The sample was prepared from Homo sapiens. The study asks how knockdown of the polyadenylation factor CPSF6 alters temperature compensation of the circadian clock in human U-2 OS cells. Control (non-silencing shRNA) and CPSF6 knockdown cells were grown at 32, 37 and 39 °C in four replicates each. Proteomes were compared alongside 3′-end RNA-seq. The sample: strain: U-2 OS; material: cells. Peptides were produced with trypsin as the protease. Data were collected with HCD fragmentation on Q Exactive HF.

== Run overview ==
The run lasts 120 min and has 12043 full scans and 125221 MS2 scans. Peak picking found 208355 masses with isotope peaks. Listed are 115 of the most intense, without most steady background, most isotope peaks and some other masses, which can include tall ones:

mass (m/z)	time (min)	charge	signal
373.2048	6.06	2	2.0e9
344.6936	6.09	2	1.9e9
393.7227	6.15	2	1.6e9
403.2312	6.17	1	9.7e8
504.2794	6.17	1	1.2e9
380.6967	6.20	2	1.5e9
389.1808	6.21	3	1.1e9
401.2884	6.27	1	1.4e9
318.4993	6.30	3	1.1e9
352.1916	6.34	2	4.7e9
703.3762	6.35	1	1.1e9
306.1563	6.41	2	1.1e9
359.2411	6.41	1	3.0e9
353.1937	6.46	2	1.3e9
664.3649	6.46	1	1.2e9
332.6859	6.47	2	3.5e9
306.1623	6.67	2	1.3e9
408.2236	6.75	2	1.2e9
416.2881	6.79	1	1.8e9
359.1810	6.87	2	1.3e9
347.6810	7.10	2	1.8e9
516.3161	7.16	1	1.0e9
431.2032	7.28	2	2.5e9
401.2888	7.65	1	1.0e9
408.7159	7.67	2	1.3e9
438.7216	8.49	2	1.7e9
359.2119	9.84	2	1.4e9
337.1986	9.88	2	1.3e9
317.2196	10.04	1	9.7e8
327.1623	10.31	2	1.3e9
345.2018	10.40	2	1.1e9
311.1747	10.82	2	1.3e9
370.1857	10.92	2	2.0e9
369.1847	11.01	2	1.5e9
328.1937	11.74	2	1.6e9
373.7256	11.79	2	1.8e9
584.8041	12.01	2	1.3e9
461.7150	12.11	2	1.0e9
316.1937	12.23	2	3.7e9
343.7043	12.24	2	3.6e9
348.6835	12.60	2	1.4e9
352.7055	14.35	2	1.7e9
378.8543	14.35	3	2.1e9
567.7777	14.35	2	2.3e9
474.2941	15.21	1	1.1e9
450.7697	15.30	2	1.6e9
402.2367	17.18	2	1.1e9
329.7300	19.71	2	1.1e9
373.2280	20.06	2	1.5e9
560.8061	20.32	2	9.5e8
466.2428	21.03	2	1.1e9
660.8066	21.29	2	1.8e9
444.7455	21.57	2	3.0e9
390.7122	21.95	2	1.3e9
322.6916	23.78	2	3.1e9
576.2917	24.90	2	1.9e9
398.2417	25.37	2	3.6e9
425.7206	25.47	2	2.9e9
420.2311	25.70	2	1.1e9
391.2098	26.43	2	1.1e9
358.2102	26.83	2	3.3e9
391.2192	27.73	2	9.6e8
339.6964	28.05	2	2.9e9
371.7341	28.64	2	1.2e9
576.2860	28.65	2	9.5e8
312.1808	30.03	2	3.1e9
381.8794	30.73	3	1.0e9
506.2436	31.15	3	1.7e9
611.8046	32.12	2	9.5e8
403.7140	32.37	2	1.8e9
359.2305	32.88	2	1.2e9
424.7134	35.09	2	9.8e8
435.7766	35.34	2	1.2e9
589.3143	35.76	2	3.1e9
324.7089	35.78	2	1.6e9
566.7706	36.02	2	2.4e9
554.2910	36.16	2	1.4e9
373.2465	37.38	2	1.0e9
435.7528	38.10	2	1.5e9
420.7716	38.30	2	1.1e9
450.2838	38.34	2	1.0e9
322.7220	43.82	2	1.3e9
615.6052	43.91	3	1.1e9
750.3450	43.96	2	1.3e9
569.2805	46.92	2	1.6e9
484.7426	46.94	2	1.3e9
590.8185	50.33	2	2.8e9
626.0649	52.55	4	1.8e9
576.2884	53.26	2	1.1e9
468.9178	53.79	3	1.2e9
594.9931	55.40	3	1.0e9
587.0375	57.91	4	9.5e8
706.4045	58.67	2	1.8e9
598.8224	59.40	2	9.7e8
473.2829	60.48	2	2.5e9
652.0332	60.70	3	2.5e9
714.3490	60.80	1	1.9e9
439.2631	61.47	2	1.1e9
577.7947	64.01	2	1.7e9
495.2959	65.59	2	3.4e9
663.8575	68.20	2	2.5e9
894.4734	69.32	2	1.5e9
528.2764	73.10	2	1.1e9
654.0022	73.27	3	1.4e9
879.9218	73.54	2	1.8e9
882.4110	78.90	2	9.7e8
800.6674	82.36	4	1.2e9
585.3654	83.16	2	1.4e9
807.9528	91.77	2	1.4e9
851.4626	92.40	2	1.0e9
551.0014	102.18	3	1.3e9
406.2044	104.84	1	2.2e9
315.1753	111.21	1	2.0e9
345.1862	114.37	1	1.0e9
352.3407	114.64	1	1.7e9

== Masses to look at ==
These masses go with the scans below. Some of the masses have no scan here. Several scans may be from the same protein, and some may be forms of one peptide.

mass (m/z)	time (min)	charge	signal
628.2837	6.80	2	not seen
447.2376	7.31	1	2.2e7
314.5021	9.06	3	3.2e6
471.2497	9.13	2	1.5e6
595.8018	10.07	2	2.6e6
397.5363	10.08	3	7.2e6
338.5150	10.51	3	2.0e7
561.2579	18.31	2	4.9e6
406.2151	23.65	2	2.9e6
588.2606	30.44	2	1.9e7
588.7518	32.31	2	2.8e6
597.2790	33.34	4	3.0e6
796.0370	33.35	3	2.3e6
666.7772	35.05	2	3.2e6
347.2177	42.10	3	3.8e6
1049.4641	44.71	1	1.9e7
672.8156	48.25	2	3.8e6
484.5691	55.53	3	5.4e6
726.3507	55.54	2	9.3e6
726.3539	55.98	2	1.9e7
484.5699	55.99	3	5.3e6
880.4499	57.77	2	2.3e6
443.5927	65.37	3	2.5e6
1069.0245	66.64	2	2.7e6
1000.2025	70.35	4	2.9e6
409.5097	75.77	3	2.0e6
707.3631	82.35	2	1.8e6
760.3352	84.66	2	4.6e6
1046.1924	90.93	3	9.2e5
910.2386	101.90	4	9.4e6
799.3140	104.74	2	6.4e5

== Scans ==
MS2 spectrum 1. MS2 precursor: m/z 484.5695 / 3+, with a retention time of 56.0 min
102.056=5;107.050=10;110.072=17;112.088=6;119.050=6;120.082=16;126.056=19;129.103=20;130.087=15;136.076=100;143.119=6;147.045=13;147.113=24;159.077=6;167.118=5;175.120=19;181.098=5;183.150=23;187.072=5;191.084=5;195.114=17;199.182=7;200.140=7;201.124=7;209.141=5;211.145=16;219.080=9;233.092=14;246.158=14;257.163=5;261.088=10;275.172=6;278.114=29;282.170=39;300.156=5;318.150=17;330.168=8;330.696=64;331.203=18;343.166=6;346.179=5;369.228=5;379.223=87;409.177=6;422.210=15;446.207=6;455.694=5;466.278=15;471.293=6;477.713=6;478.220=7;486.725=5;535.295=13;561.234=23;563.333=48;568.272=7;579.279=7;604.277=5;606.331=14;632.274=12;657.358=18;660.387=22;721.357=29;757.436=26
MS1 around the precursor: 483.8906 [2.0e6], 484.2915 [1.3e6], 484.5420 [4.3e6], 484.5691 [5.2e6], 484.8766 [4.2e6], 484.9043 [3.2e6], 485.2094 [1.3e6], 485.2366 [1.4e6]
Identified fragments:
m/z 129.103: y1-H2O
m/z 130.087: y1-NH3
m/z 147.113: y1
m/z 191.084: a2
m/z 219.080: b2
m/z 257.163: y2-H2O
m/z 275.172: y2
m/z 318.150: b3
m/z 422.210: y3
m/z 446.207: b4
m/z 471.293: y4-CH4SO
m/z 535.295: y4
m/z 561.234: b5
m/z 568.272: b6-CH4SO
m/z 604.277: a6
m/z 606.331: y5
m/z 632.274: b6
m/z 657.358: y6-CH4SO
m/z 721.357: y6
ID: M(ox)AVQDAVDALM(ox)QK [high]
Protein: Ran GTPase-activating protein 1 (RANGAP1, P46060)

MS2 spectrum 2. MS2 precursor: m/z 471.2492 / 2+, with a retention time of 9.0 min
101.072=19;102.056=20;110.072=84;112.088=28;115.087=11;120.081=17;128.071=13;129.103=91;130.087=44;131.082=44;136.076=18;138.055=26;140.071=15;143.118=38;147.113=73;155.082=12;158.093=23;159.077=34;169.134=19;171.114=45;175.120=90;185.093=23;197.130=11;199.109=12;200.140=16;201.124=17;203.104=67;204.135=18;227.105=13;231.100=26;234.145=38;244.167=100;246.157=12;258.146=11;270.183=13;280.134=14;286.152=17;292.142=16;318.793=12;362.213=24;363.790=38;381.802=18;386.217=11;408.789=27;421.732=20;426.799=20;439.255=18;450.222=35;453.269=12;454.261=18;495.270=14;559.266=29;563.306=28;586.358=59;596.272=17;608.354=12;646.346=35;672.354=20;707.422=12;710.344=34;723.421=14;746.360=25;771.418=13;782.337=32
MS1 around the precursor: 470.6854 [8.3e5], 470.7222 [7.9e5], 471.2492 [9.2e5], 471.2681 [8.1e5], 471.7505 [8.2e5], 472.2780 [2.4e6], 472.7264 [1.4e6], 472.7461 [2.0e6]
Identified fragments:
m/z 110.072: imm H
m/z 129.103: y1-H2O
m/z 130.087: y1-NH3
m/z 147.113: y1
m/z 155.082: b2-CH4SO
m/z 204.135: y2
m/z 227.105: b4^2+
m/z 258.146: y3-NH3
m/z 292.142: b3-CH4SO
m/z 362.213: y7^2+
m/z 586.358: y6
m/z 723.421: y7
ID: AM(ox)HPTLAGK [high]
Protein: Polyadenylate-binding protein 1 (PABPC1, P11940) (or a close relative)

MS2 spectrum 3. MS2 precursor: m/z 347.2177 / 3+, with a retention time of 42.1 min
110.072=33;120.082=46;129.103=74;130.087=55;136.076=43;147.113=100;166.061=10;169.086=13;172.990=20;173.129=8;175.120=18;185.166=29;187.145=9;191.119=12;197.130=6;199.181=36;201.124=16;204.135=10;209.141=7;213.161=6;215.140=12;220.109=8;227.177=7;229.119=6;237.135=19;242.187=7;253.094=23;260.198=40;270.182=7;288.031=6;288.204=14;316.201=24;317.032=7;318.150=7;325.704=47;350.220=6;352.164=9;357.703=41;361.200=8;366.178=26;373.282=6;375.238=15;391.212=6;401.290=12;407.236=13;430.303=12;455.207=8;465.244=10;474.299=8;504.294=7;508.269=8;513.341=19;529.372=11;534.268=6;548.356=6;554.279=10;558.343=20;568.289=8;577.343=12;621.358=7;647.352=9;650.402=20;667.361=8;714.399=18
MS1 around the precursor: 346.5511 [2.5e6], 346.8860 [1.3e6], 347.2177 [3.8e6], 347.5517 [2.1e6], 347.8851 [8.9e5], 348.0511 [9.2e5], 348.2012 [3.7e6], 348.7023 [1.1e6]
Identified fragments:
m/z 110.072: imm H
m/z 129.103: y1-H2O
m/z 130.087: y1-NH3
m/z 147.113: y1
m/z 187.145: y3^2+
m/z 199.181: a2
m/z 227.177: b2
m/z 242.187: y2-H2O
m/z 260.198: y2
m/z 318.150: int(M(ox)GL)
m/z 325.704: y6-CH4SO^2+
m/z 350.220: int(LVH)
m/z 357.703: y6^2+
m/z 373.282: y3
m/z 375.238: y7-CH4SO^2+
m/z 407.236: y7^2+
m/z 430.303: y4
m/z 455.207: int(HM(ox)GL)
m/z 513.341: y5-CH4SO
m/z 577.343: y5
m/z 650.402: y6-CH4SO
m/z 667.361: b6
m/z 714.399: y6
ID: LLVHM(ox)GLLK [high]
Protein: Ran GTPase-activating protein 1 (RANGAP1, P46060)

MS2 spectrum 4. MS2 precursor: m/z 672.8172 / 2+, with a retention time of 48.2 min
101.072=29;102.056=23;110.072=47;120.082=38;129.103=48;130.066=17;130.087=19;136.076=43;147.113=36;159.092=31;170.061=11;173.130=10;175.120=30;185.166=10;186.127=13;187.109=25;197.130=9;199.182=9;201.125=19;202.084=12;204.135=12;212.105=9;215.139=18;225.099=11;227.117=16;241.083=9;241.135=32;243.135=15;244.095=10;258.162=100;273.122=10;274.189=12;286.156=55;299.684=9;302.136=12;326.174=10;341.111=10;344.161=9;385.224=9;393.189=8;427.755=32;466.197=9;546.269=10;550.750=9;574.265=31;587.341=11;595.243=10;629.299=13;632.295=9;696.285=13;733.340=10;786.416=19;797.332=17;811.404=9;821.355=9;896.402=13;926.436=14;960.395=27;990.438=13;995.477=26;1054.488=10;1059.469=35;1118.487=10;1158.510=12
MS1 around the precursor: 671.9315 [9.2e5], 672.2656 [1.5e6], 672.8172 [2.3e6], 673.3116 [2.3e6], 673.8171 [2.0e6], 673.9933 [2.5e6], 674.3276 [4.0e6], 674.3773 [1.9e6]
Identified fragments:
m/z 102.056: imm E
m/z 129.103: y1-H2O
m/z 130.087: y1-NH3
m/z 136.076: imm Y
m/z 147.113: y1
m/z 159.092: imm W
m/z 187.109: y2-NH3
m/z 204.135: y2
m/z 258.162: a2
m/z 286.156: b2
m/z 302.136: y3-NH3
m/z 385.224: b3
m/z 466.197: y4
m/z 595.243: y5
m/z 696.285: y6
m/z 733.340: y7-CH4SO
m/z 797.332: y7
m/z 896.402: y8-CH4SO
m/z 960.395: y8
m/z 1059.469: y9
ID: WVVYTTEM(ox)N(deam)GK [high]
Protein: NADH dehydrogenase [ubiquinone] 1 alpha subcomplex subunit 12 (NDUFA12, Q9UI09)

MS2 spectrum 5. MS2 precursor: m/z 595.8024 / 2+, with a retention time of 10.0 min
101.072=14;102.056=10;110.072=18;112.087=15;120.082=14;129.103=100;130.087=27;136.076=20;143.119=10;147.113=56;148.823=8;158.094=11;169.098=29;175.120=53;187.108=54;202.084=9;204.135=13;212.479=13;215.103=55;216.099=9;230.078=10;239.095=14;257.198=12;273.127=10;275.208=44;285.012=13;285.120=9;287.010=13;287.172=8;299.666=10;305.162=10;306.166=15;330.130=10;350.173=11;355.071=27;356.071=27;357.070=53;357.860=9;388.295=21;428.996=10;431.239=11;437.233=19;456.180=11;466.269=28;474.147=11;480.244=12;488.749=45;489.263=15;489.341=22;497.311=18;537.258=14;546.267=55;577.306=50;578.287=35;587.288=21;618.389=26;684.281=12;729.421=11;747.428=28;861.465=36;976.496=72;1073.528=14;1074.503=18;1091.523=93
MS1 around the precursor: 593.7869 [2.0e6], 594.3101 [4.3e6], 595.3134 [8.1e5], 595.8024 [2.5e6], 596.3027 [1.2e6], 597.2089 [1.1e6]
Identified fragments:
m/z 102.056: imm E
m/z 129.103: y1-H2O
m/z 130.087: y1-NH3
m/z 147.113: y1
m/z 187.108: a2
m/z 202.084: int(DN-CO)
m/z 215.103: b2
m/z 230.078: int(DN)
m/z 257.198: y2-H2O
m/z 275.208: y2
m/z 330.130: b3
m/z 388.295: y3
m/z 431.239: y7^2+
m/z 474.147: int(DDNE)
m/z 480.244: y8-NH3^2+
m/z 488.749: y8^2+
m/z 489.341: y4
m/z 537.258: y9-H2O^2+
m/z 546.267: y9^2+
m/z 587.288: parent-NH3^2+
m/z 618.389: y5
m/z 729.421: y6-H2O
m/z 747.428: y6
m/z 861.465: y7
m/z 976.496: y8
m/z 1074.503: y9-NH3
m/z 1091.523: y9
ID: VDDNEETIKK [high]
Protein: Adenylate kinase isoenzyme 1 (AK1, P00568)

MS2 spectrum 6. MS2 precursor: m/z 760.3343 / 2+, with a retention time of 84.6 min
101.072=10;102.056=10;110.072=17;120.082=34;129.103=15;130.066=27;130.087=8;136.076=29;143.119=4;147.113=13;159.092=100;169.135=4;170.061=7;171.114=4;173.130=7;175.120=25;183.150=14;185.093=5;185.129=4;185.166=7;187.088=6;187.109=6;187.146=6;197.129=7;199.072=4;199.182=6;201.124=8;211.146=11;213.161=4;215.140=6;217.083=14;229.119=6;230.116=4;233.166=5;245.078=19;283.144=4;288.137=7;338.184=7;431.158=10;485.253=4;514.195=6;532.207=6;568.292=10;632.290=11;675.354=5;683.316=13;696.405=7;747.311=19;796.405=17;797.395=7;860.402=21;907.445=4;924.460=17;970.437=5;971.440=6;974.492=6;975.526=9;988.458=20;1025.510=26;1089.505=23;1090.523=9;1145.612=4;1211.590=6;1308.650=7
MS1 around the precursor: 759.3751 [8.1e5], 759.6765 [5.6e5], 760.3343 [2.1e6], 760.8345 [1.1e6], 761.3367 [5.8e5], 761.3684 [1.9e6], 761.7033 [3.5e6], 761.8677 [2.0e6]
Identified fragments:
m/z 101.072: imm Q
m/z 102.056: imm E
m/z 120.082: imm F
m/z 136.076: imm Y
m/z 159.092: imm W
m/z 175.120: y1
m/z 201.124: int(LD-CO)
m/z 217.083: a2
m/z 229.119: int(LD)
m/z 230.116: int(TQ)
m/z 245.078: b2
m/z 288.137: int(WT)
m/z 338.184: y2
m/z 431.158: b3
m/z 485.253: y3
m/z 514.195: b4-H2O
m/z 532.207: b4
m/z 568.292: y4-CH4SO
m/z 632.290: y4
m/z 683.316: y5-CH4SO
m/z 747.311: y5
m/z 796.405: y6-CH4SO
m/z 860.402: y6
m/z 924.460: y7-CH4SO
m/z 971.440: y7-NH3
m/z 988.458: y7
m/z 1025.510: y8-CH4SO
m/z 1089.505: y8
m/z 1211.590: y9-CH4SO
ID: DEWTQLDM(ox)FYR [high]
Protein: L-aminoadipate-semialdehyde dehydrogenase-phosphopantetheinyl transferase (AASDHPPT, Q9NRN7)

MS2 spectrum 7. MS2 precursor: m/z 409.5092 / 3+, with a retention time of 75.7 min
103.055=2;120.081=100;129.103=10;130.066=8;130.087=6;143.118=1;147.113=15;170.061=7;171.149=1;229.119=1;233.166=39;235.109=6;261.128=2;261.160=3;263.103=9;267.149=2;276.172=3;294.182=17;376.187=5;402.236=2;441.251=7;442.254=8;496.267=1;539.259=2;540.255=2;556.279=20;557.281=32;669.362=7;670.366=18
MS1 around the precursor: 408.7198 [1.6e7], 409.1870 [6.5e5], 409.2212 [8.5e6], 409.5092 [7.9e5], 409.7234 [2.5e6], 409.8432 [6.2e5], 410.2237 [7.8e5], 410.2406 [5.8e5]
Identified fragments: no ion series assigned
ID: none found

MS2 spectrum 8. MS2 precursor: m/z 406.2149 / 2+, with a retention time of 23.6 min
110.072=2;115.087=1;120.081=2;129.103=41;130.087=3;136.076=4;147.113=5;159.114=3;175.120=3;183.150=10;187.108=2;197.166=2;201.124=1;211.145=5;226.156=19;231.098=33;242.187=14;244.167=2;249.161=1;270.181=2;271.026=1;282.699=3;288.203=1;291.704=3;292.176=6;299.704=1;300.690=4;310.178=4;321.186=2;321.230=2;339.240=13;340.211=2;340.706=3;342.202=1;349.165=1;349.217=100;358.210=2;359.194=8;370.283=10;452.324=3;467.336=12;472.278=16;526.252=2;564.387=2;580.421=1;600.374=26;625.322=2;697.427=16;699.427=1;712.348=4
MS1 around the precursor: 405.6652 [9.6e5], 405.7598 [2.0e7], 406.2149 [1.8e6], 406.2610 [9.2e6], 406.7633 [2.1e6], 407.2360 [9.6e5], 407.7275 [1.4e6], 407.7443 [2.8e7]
Identified fragments:
m/z 129.103: y1-H2O
m/z 130.087: y1-NH3
m/z 136.076: imm Y
m/z 147.113: y1
m/z 159.114: a2
m/z 187.108: b2
m/z 310.178: y2
m/z 526.252: y4
m/z 625.322: y5
m/z 712.348: y6
ID: VSVTDYK [medium] or VSIYDSK [very low]
The fragments do not clearly separate these candidates.
Protein: Adenylyltransferase and sulfurtransferase MOCS3 (MOCS3, O95396), if the peptide is right

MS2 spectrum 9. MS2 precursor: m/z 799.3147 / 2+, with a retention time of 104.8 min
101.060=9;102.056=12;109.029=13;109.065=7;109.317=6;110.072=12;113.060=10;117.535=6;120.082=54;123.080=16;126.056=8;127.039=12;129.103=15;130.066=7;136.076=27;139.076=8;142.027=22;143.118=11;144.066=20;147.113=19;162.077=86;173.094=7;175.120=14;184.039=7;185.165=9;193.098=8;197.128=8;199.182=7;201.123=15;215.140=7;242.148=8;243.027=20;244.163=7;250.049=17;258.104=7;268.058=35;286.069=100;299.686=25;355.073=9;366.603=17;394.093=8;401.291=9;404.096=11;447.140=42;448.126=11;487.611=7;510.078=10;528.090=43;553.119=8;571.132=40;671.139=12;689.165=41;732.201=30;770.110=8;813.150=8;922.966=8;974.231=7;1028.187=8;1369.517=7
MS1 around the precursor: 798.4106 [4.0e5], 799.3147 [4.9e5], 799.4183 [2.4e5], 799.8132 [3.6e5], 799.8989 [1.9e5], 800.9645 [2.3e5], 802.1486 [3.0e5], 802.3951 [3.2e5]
Identified fragments: no ion series assigned
ID: unassigned

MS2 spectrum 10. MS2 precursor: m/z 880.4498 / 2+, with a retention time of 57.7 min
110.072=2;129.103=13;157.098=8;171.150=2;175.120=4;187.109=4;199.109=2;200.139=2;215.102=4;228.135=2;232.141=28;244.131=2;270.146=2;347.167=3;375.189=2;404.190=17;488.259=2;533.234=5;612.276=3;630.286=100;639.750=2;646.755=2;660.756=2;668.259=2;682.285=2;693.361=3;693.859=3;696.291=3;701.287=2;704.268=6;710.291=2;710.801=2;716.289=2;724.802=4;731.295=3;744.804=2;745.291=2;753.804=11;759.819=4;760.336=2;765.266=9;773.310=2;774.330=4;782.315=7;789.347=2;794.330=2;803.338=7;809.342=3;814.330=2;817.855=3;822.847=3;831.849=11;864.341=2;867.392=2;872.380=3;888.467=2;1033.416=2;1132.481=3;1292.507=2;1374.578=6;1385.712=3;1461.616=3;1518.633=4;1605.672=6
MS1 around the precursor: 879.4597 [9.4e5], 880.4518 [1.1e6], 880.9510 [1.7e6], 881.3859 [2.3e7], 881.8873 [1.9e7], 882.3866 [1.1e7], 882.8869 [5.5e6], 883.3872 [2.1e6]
Identified fragments:
m/z 129.103: y1-H2O
m/z 270.146: b3-H2O
m/z 375.189: b4
m/z 488.259: y4
m/z 693.361: y13^2+
m/z 693.859: y13^2+ M+1
m/z 888.467: y8
m/z 1385.712: y13
ID: SSLSPEGTLTVEAPM(ox)PK [very low]
Protein: Heat shock protein beta-1 (HSPB1, P04792), if the peptide is right

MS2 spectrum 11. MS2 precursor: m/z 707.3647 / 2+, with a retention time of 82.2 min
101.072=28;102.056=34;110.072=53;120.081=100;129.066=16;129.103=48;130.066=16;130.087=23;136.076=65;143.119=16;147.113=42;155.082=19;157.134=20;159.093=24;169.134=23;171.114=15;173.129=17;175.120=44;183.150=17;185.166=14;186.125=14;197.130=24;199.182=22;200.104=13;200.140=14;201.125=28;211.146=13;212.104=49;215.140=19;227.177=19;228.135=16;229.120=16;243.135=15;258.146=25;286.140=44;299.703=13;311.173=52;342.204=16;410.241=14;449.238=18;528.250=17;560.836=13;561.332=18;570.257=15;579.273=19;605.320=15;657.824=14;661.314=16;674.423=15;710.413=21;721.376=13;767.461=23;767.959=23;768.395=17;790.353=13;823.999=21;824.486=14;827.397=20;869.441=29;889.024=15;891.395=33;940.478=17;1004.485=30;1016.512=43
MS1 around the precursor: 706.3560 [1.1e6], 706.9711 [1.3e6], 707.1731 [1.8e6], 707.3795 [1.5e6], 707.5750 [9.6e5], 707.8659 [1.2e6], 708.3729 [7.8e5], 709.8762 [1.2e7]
Identified fragments:
m/z 120.081: imm F
m/z 129.103: y1-H2O
m/z 130.087: y1-NH3
m/z 147.113: y1
m/z 169.134: a2
m/z 197.130: b2
m/z 311.173: b3
m/z 410.241: b4
m/z 528.250: y4
m/z 657.824: y11^2+
m/z 790.353: y6
m/z 827.397: y7-CH4SO
m/z 869.441: b8-NH3
m/z 891.395: y7
m/z 940.478: y8-CH4SO
m/z 1004.485: y8
m/z 1016.512: b9-NH3
ID: VPNVLTFDFM(ox)SK [high]
Protein: ATP-dependent RNA helicase DHX33 (DHX33, Q9H6R0)

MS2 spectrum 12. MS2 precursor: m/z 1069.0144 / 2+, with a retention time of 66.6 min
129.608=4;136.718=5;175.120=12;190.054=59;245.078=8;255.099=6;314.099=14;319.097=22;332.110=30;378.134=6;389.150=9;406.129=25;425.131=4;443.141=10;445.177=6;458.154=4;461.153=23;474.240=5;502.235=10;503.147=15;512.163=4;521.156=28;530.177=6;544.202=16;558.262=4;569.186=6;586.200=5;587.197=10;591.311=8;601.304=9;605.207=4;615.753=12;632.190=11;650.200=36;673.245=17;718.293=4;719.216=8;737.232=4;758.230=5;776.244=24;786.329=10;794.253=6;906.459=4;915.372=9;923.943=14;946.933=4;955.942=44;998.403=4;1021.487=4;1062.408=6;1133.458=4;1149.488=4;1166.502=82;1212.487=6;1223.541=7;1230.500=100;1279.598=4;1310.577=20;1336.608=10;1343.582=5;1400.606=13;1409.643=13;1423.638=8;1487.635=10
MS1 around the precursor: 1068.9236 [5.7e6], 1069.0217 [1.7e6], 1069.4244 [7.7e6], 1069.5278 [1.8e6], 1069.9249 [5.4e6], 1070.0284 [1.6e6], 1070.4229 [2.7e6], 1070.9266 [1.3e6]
Identified fragments:
m/z 175.120: y1
m/z 591.311: y5
m/z 906.459: y8
m/z 923.943: y18-CH4SO^2+
m/z 946.933: y18-H2O^2+
m/z 955.942: y18^2+
m/z 1021.487: y9
m/z 1223.541: y11
m/z 1310.577: y12
m/z 1409.643: y13
ID: ILPGSM(ox)IVSSDDTVDSTIDR [fairly high]
Protein: Lariat debranching enzyme (DBR1, Q9UK59)

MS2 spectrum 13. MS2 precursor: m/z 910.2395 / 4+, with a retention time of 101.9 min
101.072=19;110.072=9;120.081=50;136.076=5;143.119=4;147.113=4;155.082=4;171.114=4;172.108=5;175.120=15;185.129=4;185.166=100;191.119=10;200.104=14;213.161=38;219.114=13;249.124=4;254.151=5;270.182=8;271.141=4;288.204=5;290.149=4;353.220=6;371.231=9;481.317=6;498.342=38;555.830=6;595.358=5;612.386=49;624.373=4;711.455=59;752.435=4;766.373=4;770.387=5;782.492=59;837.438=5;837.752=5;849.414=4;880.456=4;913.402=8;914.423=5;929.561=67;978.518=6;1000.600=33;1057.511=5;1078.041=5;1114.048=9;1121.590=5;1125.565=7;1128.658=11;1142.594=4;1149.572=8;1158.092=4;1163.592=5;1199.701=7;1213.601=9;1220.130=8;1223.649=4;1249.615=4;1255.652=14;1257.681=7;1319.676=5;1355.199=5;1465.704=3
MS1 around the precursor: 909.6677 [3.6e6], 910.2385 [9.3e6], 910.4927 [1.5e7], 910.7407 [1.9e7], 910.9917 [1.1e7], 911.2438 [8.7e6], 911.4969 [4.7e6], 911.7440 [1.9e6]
Identified fragments:
m/z 101.072: imm Q
m/z 110.072: imm H
m/z 120.081: imm F
m/z 143.119: int(IG-CO)
m/z 155.082: int(PG)
m/z 171.114: int(IG)
m/z 172.108: int(AQ-CO)
m/z 175.120: y1
m/z 185.129: int(AL)
m/z 185.166: a2
m/z 191.119: int(AF-CO)
m/z 200.104: int(AQ)
m/z 213.161: b2
m/z 219.114: int(AF)
m/z 270.182: b3
m/z 271.141: int(AQA)
m/z 288.204: y2
m/z 290.149: int(AFA)
m/z 353.220: b4-H2O
m/z 371.231: b4
m/z 481.317: y4-NH3
m/z 498.342: y4
m/z 595.358: y5-NH3
m/z 612.386: y5
m/z 711.455: y6
m/z 782.492: y7
m/z 837.438: b24^3+
m/z 929.561: y8
m/z 1000.600: y9
m/z 1125.565: b10
m/z 1128.658: y10
m/z 1142.594: y32^3+
m/z 1163.592: b22^2+
m/z 1199.701: y11
m/z 1220.130: b23^2+
m/z 1255.652: b24^2+
m/z 1319.676: b25^2+
m/z 1355.199: b26^2+
m/z 1465.704: b13
ID: VIGTLEEVHM(ox)PQN(deam)GINHPGITALAQAFAVNPLLR [fairly high]
Protein: Ran GTPase-activating protein 1 (RANGAP1, P46060)

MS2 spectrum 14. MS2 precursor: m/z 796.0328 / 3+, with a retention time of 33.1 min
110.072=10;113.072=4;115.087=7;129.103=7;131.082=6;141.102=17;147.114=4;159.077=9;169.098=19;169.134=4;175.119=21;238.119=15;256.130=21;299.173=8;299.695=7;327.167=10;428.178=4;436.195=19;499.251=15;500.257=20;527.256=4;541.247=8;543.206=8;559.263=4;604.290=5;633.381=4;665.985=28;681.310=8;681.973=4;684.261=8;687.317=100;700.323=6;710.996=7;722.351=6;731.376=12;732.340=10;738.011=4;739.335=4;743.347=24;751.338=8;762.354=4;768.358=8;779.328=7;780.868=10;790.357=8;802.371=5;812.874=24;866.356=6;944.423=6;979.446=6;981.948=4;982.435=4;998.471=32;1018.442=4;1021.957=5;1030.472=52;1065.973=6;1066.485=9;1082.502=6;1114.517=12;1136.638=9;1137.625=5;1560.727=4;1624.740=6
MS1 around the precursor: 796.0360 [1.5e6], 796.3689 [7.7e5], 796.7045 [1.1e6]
Identified fragments:
m/z 110.072: imm H
m/z 131.082: a2
m/z 159.077: b2
m/z 175.119: y1
m/z 238.119: b3-H2O
m/z 256.130: b3
m/z 299.173: a4
m/z 327.167: b4
m/z 436.195: int(PGSGH)
m/z 710.996: y21^3+
m/z 743.347: y22^3+
m/z 751.338: y6
m/z 762.354: b9
m/z 790.357: parent-NH3^3+
m/z 802.371: y7-CH4SO
m/z 812.874: y15^2+
m/z 866.356: y7
m/z 944.423: y18-H2O^2+
m/z 979.446: y8
m/z 981.948: y19^2+
m/z 998.471: y20-CH4SO^2+
m/z 1021.957: y20-NH3^2+
m/z 1030.472: y20^2+
m/z 1065.973: y21^2+
m/z 1114.517: y22^2+
m/z 1624.740: y15
ID: ASPAPGSGHPEGPGAHLDM(ox)NSLDR [fairly high]
Protein: Mitochondrial import receptor subunit TOM70 (TOMM70, O94826)

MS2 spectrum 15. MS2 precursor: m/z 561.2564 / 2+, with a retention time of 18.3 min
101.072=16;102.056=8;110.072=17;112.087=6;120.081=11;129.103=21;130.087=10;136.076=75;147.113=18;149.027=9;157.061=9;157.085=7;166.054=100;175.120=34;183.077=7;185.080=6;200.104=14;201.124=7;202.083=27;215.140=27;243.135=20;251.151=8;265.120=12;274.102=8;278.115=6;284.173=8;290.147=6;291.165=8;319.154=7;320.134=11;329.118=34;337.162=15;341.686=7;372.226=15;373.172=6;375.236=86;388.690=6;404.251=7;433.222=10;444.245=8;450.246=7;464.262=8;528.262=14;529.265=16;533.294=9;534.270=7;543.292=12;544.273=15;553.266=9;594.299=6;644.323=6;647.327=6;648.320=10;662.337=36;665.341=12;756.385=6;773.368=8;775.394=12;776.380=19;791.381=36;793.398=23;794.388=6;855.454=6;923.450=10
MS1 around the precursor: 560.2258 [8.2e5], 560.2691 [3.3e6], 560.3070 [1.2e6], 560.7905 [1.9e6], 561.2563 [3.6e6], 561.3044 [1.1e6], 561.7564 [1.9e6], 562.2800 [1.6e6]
Identified fragments:
m/z 101.072: a1
m/z 102.056: y1-CH4SO
m/z 110.072: imm H
m/z 136.076: imm Y
m/z 166.054: y1
m/z 183.077: b2-NH3
m/z 200.104: b2
m/z 215.140: int(LT)
m/z 251.151: int(HL)
m/z 265.120: y2-CH4SO
m/z 319.154: b3-H2O
m/z 320.134: b3-NH3
m/z 329.118: y2
m/z 337.162: b3
m/z 388.690: b7-NH3^2+
m/z 433.222: b4-NH3
m/z 450.246: b4
m/z 534.270: b5-NH3
m/z 647.327: b6-H2O
m/z 648.320: b6-NH3
m/z 665.341: b6
m/z 775.394: b7-H2O
m/z 776.380: b7-NH3
m/z 793.398: b7
ID: QAHLTNQYM(ox) [high]
Protein: Polyadenylate-binding protein 1 (PABPC1, P11940)

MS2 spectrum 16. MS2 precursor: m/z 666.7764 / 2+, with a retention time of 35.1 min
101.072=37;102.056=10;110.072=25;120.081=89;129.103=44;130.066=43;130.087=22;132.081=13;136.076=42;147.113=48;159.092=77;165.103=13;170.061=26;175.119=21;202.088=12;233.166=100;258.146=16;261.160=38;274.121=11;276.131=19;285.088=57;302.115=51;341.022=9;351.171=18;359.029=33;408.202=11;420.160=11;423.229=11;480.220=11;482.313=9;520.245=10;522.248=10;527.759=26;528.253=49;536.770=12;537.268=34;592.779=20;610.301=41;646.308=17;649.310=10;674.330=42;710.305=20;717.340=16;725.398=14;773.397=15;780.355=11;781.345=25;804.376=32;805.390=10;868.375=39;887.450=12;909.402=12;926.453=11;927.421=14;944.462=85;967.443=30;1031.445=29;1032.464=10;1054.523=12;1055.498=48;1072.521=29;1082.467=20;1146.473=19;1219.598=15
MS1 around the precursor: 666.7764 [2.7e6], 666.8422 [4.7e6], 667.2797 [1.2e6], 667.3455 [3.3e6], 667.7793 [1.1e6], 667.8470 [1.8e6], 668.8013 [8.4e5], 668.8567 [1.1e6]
Identified fragments:
m/z 102.056: imm E
m/z 129.103: y1-H2O
m/z 130.087: y1-NH3
m/z 136.076: imm Y
m/z 147.113: y1
m/z 159.092: imm W
m/z 274.121: a2
m/z 302.115: b2
m/z 351.171: y3
m/z 480.220: y4
m/z 646.308: y6-CH4SO
m/z 710.305: y6
m/z 717.340: y7-CH4SO
m/z 781.345: y7
m/z 804.376: y8-CH4SO
m/z 868.375: y8
m/z 967.443: y9-CH4SO
m/z 1031.445: y9
m/z 1082.467: y10-CH4SO
m/z 1146.473: y10
ID: WDYSATEEGM(ox)K [high]
Protein: Lariat debranching enzyme (DBR1, Q9UK59)
Likely also present: IFQGNVHNFEK, charge 2, m/z 666.84; its peaks: b2 261.160, y4 537.268, y5 674.330, y6 773.397, y8 944.462, y9 1072.521, y10 1219.598

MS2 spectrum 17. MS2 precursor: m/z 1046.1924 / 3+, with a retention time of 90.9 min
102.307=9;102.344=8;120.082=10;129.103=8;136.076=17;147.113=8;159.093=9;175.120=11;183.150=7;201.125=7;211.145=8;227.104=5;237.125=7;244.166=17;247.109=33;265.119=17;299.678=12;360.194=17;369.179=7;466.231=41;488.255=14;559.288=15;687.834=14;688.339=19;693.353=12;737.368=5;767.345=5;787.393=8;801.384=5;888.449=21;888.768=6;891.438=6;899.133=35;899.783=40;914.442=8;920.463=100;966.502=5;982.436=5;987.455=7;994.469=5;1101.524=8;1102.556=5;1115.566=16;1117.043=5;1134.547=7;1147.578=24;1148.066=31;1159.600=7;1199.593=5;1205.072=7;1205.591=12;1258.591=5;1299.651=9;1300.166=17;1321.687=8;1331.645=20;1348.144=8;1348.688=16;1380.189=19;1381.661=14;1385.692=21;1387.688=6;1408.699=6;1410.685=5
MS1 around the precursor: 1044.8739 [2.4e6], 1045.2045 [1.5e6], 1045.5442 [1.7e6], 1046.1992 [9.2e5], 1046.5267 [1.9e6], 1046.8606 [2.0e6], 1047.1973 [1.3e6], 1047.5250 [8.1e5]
Identified fragments: no ion series assigned
ID: none found

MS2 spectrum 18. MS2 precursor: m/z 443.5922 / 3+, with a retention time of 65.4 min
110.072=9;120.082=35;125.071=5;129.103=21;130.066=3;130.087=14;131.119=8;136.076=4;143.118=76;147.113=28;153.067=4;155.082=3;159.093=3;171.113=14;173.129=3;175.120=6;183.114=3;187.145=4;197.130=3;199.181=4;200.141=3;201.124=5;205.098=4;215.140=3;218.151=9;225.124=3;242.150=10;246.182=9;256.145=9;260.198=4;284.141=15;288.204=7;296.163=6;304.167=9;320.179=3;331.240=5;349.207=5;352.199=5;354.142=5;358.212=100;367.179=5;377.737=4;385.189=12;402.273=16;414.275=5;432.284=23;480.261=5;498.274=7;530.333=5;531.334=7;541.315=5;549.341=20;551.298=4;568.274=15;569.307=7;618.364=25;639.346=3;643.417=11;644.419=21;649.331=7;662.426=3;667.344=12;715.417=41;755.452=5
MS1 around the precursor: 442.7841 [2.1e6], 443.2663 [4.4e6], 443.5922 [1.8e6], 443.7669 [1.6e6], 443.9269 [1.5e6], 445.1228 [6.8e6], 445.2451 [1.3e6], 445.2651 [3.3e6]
Identified fragments:
m/z 110.072: imm H
m/z 120.082: imm F
m/z 129.103: y1-H2O
m/z 130.087: y1-NH3
m/z 147.113: y1
m/z 173.129: y3^2+
m/z 187.145: a2
m/z 197.130: b2-H2O
m/z 215.140: b2
m/z 246.182: y2
m/z 304.167: int(FGV)
m/z 352.199: b3
m/z 354.142: int(HTD)
m/z 402.273: y4
m/z 549.341: y5
m/z 568.274: b5
m/z 639.346: a6
m/z 649.331: b6-H2O
m/z 662.426: y6
m/z 667.344: b6
ID: TIHTDVLFGVVK [high]
Protein: ATP-dependent RNA helicase DHX33 (DHX33, Q9H6R0)

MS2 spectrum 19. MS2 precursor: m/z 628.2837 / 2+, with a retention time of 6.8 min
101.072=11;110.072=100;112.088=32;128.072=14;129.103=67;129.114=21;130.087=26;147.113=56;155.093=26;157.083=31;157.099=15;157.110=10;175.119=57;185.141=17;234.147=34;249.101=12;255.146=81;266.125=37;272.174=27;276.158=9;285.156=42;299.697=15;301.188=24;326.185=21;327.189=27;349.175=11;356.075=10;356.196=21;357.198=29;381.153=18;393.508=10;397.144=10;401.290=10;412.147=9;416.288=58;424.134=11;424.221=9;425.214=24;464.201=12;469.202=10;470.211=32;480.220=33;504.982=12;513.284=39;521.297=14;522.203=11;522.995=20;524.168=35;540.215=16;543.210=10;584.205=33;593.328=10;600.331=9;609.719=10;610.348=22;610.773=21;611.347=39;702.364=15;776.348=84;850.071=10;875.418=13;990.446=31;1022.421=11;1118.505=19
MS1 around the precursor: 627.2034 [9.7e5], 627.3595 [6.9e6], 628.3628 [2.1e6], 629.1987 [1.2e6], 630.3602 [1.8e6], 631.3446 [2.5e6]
Identified fragments:
m/z 101.072: imm Q
m/z 110.072: imm H
m/z 129.103: y1-H2O
m/z 130.087: y1-NH3
m/z 147.113: y1
m/z 234.147: y2
m/z 249.101: b2-NH3
m/z 266.125: b2
m/z 349.175: y3
m/z 381.153: b3
m/z 464.201: y4
m/z 480.220: b4
m/z 543.210: int(PSQDD)
m/z 776.348: y7
m/z 875.418: y8
m/z 990.446: y9
m/z 1022.421: b9
m/z 1118.505: y10
ID: HQDVPSQDDSK [high]
Protein: L-aminoadipate-semialdehyde dehydrogenase-phosphopantetheinyl transferase (AASDHPPT, Q9NRN7)

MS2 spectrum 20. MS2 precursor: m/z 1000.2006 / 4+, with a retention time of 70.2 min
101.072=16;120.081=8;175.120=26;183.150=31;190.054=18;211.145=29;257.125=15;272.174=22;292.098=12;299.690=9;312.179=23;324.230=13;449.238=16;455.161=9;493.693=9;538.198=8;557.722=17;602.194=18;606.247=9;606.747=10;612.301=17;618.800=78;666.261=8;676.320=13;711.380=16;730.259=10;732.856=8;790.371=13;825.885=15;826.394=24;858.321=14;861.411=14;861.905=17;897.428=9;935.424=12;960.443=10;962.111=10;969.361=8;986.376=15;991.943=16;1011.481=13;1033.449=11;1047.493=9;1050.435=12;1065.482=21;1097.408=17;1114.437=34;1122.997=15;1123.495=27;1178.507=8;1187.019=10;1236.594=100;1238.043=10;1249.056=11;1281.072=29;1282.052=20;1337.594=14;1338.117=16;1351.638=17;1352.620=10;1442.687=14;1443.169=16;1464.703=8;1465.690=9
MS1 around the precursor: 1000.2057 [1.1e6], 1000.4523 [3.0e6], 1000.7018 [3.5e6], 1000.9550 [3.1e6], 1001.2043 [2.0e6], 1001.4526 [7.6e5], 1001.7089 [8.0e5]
Identified fragments:
m/z 101.072: imm Q
m/z 120.081: imm F
m/z 175.120: y1
m/z 183.150: int(PL-CO)
m/z 211.145: int(PL)
m/z 257.125: int(QQ)
m/z 292.098: int(M(diox)Q)
m/z 312.179: y2
m/z 324.230: int(PLL)
m/z 449.238: y3
m/z 455.161: int(YM(diox)Q)
m/z 602.194: b5
m/z 612.301: y4
m/z 618.800: y10^2+
m/z 676.320: y11^2+
m/z 711.380: y5
m/z 730.259: b6
m/z 732.856: y12^2+
m/z 790.371: y13^2+
m/z 825.885: y14^2+
m/z 826.394: y6
m/z 858.321: b7
m/z 861.411: y15^2+
m/z 897.428: y7
m/z 962.111: y25^3+
m/z 969.361: b8-NH3
m/z 986.376: b8
m/z 991.943: y17^2+
m/z 1011.481: y8
m/z 1047.493: y27^3+
m/z 1065.482: y18^2+
m/z 1097.408: b9-NH3
m/z 1114.437: b9
m/z 1122.997: y19^2+
m/z 1123.495: y19^2+ M+1
m/z 1178.507: y20-NH3^2+
m/z 1187.019: y20^2+
m/z 1236.594: y10
m/z 1281.072: y22^2+
m/z 1337.594: y23^2+
m/z 1351.638: y11
m/z 1442.687: y25^2+
m/z 1464.703: y12
ID: GSMYM(diox)QQQQPLLSTQDFNM(ox)AADIDPQNADVYHHR [low] or GSM(diox)YMQQQQPLLSTQDFNM(ox)AADIDPQNADVYHHR [very low]
Localization is not certain.
Protein: Mitochondrial import receptor subunit TOM70 (TOMM70, O94826)

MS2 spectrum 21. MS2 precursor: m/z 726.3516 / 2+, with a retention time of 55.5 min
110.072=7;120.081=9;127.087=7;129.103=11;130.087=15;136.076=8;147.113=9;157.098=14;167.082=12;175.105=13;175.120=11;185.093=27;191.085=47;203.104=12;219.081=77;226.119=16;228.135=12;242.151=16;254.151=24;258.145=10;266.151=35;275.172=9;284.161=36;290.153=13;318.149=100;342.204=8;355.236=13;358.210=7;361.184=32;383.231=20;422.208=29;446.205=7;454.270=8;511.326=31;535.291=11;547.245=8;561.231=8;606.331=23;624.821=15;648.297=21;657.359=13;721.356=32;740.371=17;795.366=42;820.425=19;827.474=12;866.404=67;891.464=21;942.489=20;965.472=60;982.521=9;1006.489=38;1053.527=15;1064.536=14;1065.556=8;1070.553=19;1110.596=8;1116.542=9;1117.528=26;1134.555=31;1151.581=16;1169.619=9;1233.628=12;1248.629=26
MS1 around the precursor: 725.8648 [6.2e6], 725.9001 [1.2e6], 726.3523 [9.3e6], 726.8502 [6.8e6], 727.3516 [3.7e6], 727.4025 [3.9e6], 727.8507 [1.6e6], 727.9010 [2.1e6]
Same neutral mass as scan 1, in a different charge state and at about the same time. Shared peaks include that scan's b4, b5, y1, y2, y3, y4, y5 and y6.
Identified fragments:
m/z 129.103: y1-H2O
m/z 130.087: y1-NH3
m/z 147.113: y1
m/z 191.085: a2
m/z 219.081: b2
m/z 228.135: int(VQ)
m/z 254.151: b3-CH4SO
m/z 258.145: y2-NH3
m/z 275.172: y2
m/z 290.153: a3
m/z 318.149: b3
m/z 358.210: y3-CH4SO
m/z 361.184: y6^2+
m/z 422.208: y3
m/z 446.205: b4
m/z 535.291: y4
m/z 561.231: b5
m/z 606.331: y5
m/z 657.359: y6-CH4SO
m/z 721.356: y6
m/z 820.425: y7
m/z 891.464: y8
m/z 942.489: y9-CH4SO
m/z 1006.489: y9
m/z 1070.553: y10-CH4SO
m/z 1116.542: y10-H2O
m/z 1117.528: y10-NH3
m/z 1134.555: y10
m/z 1169.619: y11-CH4SO
m/z 1233.628: y11
ID: M(ox)AVQDAVDALM(ox)QK [high]
Protein: Ran GTPase-activating protein 1 (RANGAP1, P46060)
Likely also present: TTPSVVAFTADGER, charge 2, m/z 725.87; its peaks: y1 175.120, b2 203.104, y5 547.245, y6 648.297, y7 795.366, y8 866.404, y9 965.472, y10 1064.536, y12 1248.629

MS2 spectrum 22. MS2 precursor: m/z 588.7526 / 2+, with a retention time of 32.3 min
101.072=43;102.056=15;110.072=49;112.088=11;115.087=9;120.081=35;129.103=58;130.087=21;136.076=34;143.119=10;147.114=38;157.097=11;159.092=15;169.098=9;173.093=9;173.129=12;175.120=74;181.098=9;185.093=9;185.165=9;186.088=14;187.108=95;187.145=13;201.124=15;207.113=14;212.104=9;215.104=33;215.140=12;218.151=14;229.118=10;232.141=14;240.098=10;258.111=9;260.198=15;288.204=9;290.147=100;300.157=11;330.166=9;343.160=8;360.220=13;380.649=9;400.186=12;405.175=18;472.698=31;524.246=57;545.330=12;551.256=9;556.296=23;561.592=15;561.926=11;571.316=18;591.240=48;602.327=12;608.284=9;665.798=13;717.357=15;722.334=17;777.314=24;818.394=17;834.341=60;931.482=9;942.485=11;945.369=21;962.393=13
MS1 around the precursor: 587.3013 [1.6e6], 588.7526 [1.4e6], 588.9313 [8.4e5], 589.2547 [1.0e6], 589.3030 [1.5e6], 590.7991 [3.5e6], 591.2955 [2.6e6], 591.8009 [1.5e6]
Identified fragments:
m/z 101.072: imm Q
m/z 102.056: imm E
m/z 112.088: imm R-NH3
m/z 159.092: imm W
m/z 175.120: y1
m/z 186.088: int(QG)
m/z 187.108: a2
m/z 215.104: b2
m/z 290.147: y2
m/z 343.160: b3
m/z 380.649: y6-NH3^2+
m/z 400.186: b4
m/z 405.175: y3
m/z 472.698: y8-H2O^2+
m/z 591.240: y5
m/z 777.314: y6
m/z 834.341: y7
m/z 945.369: y8-NH3
m/z 962.393: y8
ID: DVQGWGEN(deam)DR [high]
Protein: Serine/threonine-protein phosphatase PP1-alpha catalytic subunit (PPP1CA, P62136) (or a close relative)

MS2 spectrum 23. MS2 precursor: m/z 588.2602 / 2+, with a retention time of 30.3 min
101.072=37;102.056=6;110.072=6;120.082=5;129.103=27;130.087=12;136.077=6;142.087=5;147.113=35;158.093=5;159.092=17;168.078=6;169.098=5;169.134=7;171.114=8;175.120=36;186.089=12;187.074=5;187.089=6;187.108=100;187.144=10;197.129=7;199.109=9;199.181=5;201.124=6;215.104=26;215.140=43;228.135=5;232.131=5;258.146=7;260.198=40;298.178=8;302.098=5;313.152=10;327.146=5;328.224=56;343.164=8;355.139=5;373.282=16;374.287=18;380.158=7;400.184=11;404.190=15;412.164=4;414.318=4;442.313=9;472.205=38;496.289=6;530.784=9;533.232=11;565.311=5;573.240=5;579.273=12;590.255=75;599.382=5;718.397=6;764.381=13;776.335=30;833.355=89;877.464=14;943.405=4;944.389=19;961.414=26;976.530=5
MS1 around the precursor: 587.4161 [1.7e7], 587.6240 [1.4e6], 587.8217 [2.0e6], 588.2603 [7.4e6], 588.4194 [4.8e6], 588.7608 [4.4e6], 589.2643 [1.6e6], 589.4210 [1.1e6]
Relative to scan 22, this peptide measures about 0.98 Da lighter. The peaks in common include scan 22's b2, b3, b4 and y1. Shifted by that mass: that scan's y3 to 404.190, y5 to 590.255, y6 to 776.335, y7 to 833.355, y8 to 961.414.
Identified fragments:
m/z 101.072: imm Q
m/z 102.056: imm E
m/z 158.093: y1-NH3
m/z 159.092: imm W
m/z 175.120: y1
m/z 186.089: int(QG)
m/z 187.074: int(GE)
m/z 187.108: a2
m/z 215.104: b2
m/z 228.135: int(VQ)
m/z 343.164: b3
m/z 380.158: y6-NH3^2+
m/z 400.184: b4
m/z 404.190: y3
m/z 472.205: y8-H2O^2+
m/z 533.232: y4
m/z 590.255: y5
m/z 776.335: y6
m/z 833.355: y7
m/z 943.405: y8-H2O
m/z 944.389: y8-NH3
m/z 961.414: y8
ID: DVQGWGENDR [high]
Protein: Serine/threonine-protein phosphatase PP1-alpha catalytic subunit (PPP1CA, P62136) (or a close relative)

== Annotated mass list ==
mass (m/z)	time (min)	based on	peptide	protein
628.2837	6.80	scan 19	HQDVPSQDDSK	AASDHPPT
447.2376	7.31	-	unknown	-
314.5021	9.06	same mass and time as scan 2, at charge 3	AM(ox)HPTLAGK	PABPC1 (or a close relative)
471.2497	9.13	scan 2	AM(ox)HPTLAGK	PABPC1 (or a close relative)
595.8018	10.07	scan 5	VDDNEETIKK	AK1
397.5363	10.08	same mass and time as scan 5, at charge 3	VDDNEETIKK	AK1
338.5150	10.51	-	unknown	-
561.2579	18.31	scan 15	QAHLTNQYM(ox)	PABPC1
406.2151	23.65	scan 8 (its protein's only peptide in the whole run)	VSVTDYK (uncertain)	MOCS3, if the peptide is right (rests on one peptide)
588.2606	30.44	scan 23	DVQGWGENDR	PPP1CA (or a close relative)
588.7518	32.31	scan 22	DVQGWGEN(deam)DR	PPP1CA (or a close relative)
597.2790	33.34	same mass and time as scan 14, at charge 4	ASPAPGSGHPEGPGAHLDM(ox)NSLDR	TOMM70
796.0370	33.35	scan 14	ASPAPGSGHPEGPGAHLDM(ox)NSLDR	TOMM70
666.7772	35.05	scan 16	WDYSATEEGM(ox)K	DBR1
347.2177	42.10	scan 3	LLVHM(ox)GLLK	RANGAP1
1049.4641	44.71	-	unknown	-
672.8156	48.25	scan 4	WVVYTTEM(ox)N(deam)GK	NDUFA12
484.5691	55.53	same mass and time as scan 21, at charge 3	M(ox)AVQDAVDALM(ox)QK	RANGAP1
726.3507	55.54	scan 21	M(ox)AVQDAVDALM(ox)QK	RANGAP1
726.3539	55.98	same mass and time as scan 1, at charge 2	M(ox)AVQDAVDALM(ox)QK	RANGAP1
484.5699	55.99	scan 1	M(ox)AVQDAVDALM(ox)QK	RANGAP1
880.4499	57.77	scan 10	SSLSPEGTLTVEAPM(ox)PK (only a guess)	HSPB1, if the peptide is right
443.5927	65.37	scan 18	TIHTDVLFGVVK	DHX33
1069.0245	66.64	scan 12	ILPGSM(ox)IVSSDDTVDSTIDR	DBR1
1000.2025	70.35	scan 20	GSMYM(diox)QQQQPLLSTQDFNM(ox)AADIDPQNADVYHHR (site uncertain)	TOMM70
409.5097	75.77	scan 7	unknown	-
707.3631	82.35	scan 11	VPNVLTFDFM(ox)SK	DHX33
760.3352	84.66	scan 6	DEWTQLDM(ox)FYR	AASDHPPT
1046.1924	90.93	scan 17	unknown	-
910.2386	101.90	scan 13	VIGTLEEVHM(ox)PQN(deam)GINHPGITALAQAFAVNPLLR	RANGAP1
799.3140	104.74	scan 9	unknown	-

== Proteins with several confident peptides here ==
- Scans 1, 3, 13 and 21: 3 peptides of Ran GTPase-activating protein 1 (RANGAP1, P46060). These scans cover residues 206-239, 488-500 and 516-524 of its 587 residues.
- Scans 2 and 15: 2 peptides of Polyadenylate-binding protein 1 (PABPC1, P11940). These scans cover residues 375-383 and 572-580 of its 636 residues. 1 of the peptides could also come from a close relative.
- Scans 6 and 19: 2 peptides of L-aminoadipate-semialdehyde dehydrogenase-phosphopantetheinyl transferase (AASDHPPT, Q9NRN7). These scans cover residues 165-175 and 253-263 of its 309 residues.
- Scans 11 and 18: 2 peptides of ATP-dependent RNA helicase DHX33 (DHX33, Q9H6R0). These scans cover residues 200-211 and 451-462 of its 707 residues.
- Scans 12 and 16: 2 peptides of Lariat debranching enzyme (DBR1, Q9UK59). These scans cover residues 315-325 and 470-489 of its 544 residues.
- Scans 14 and 20: 2 peptides of Mitochondrial import receptor subunit TOM70 (TOMM70, O94826). These scans cover residues 90-113 and 374-407 of its 608 residues.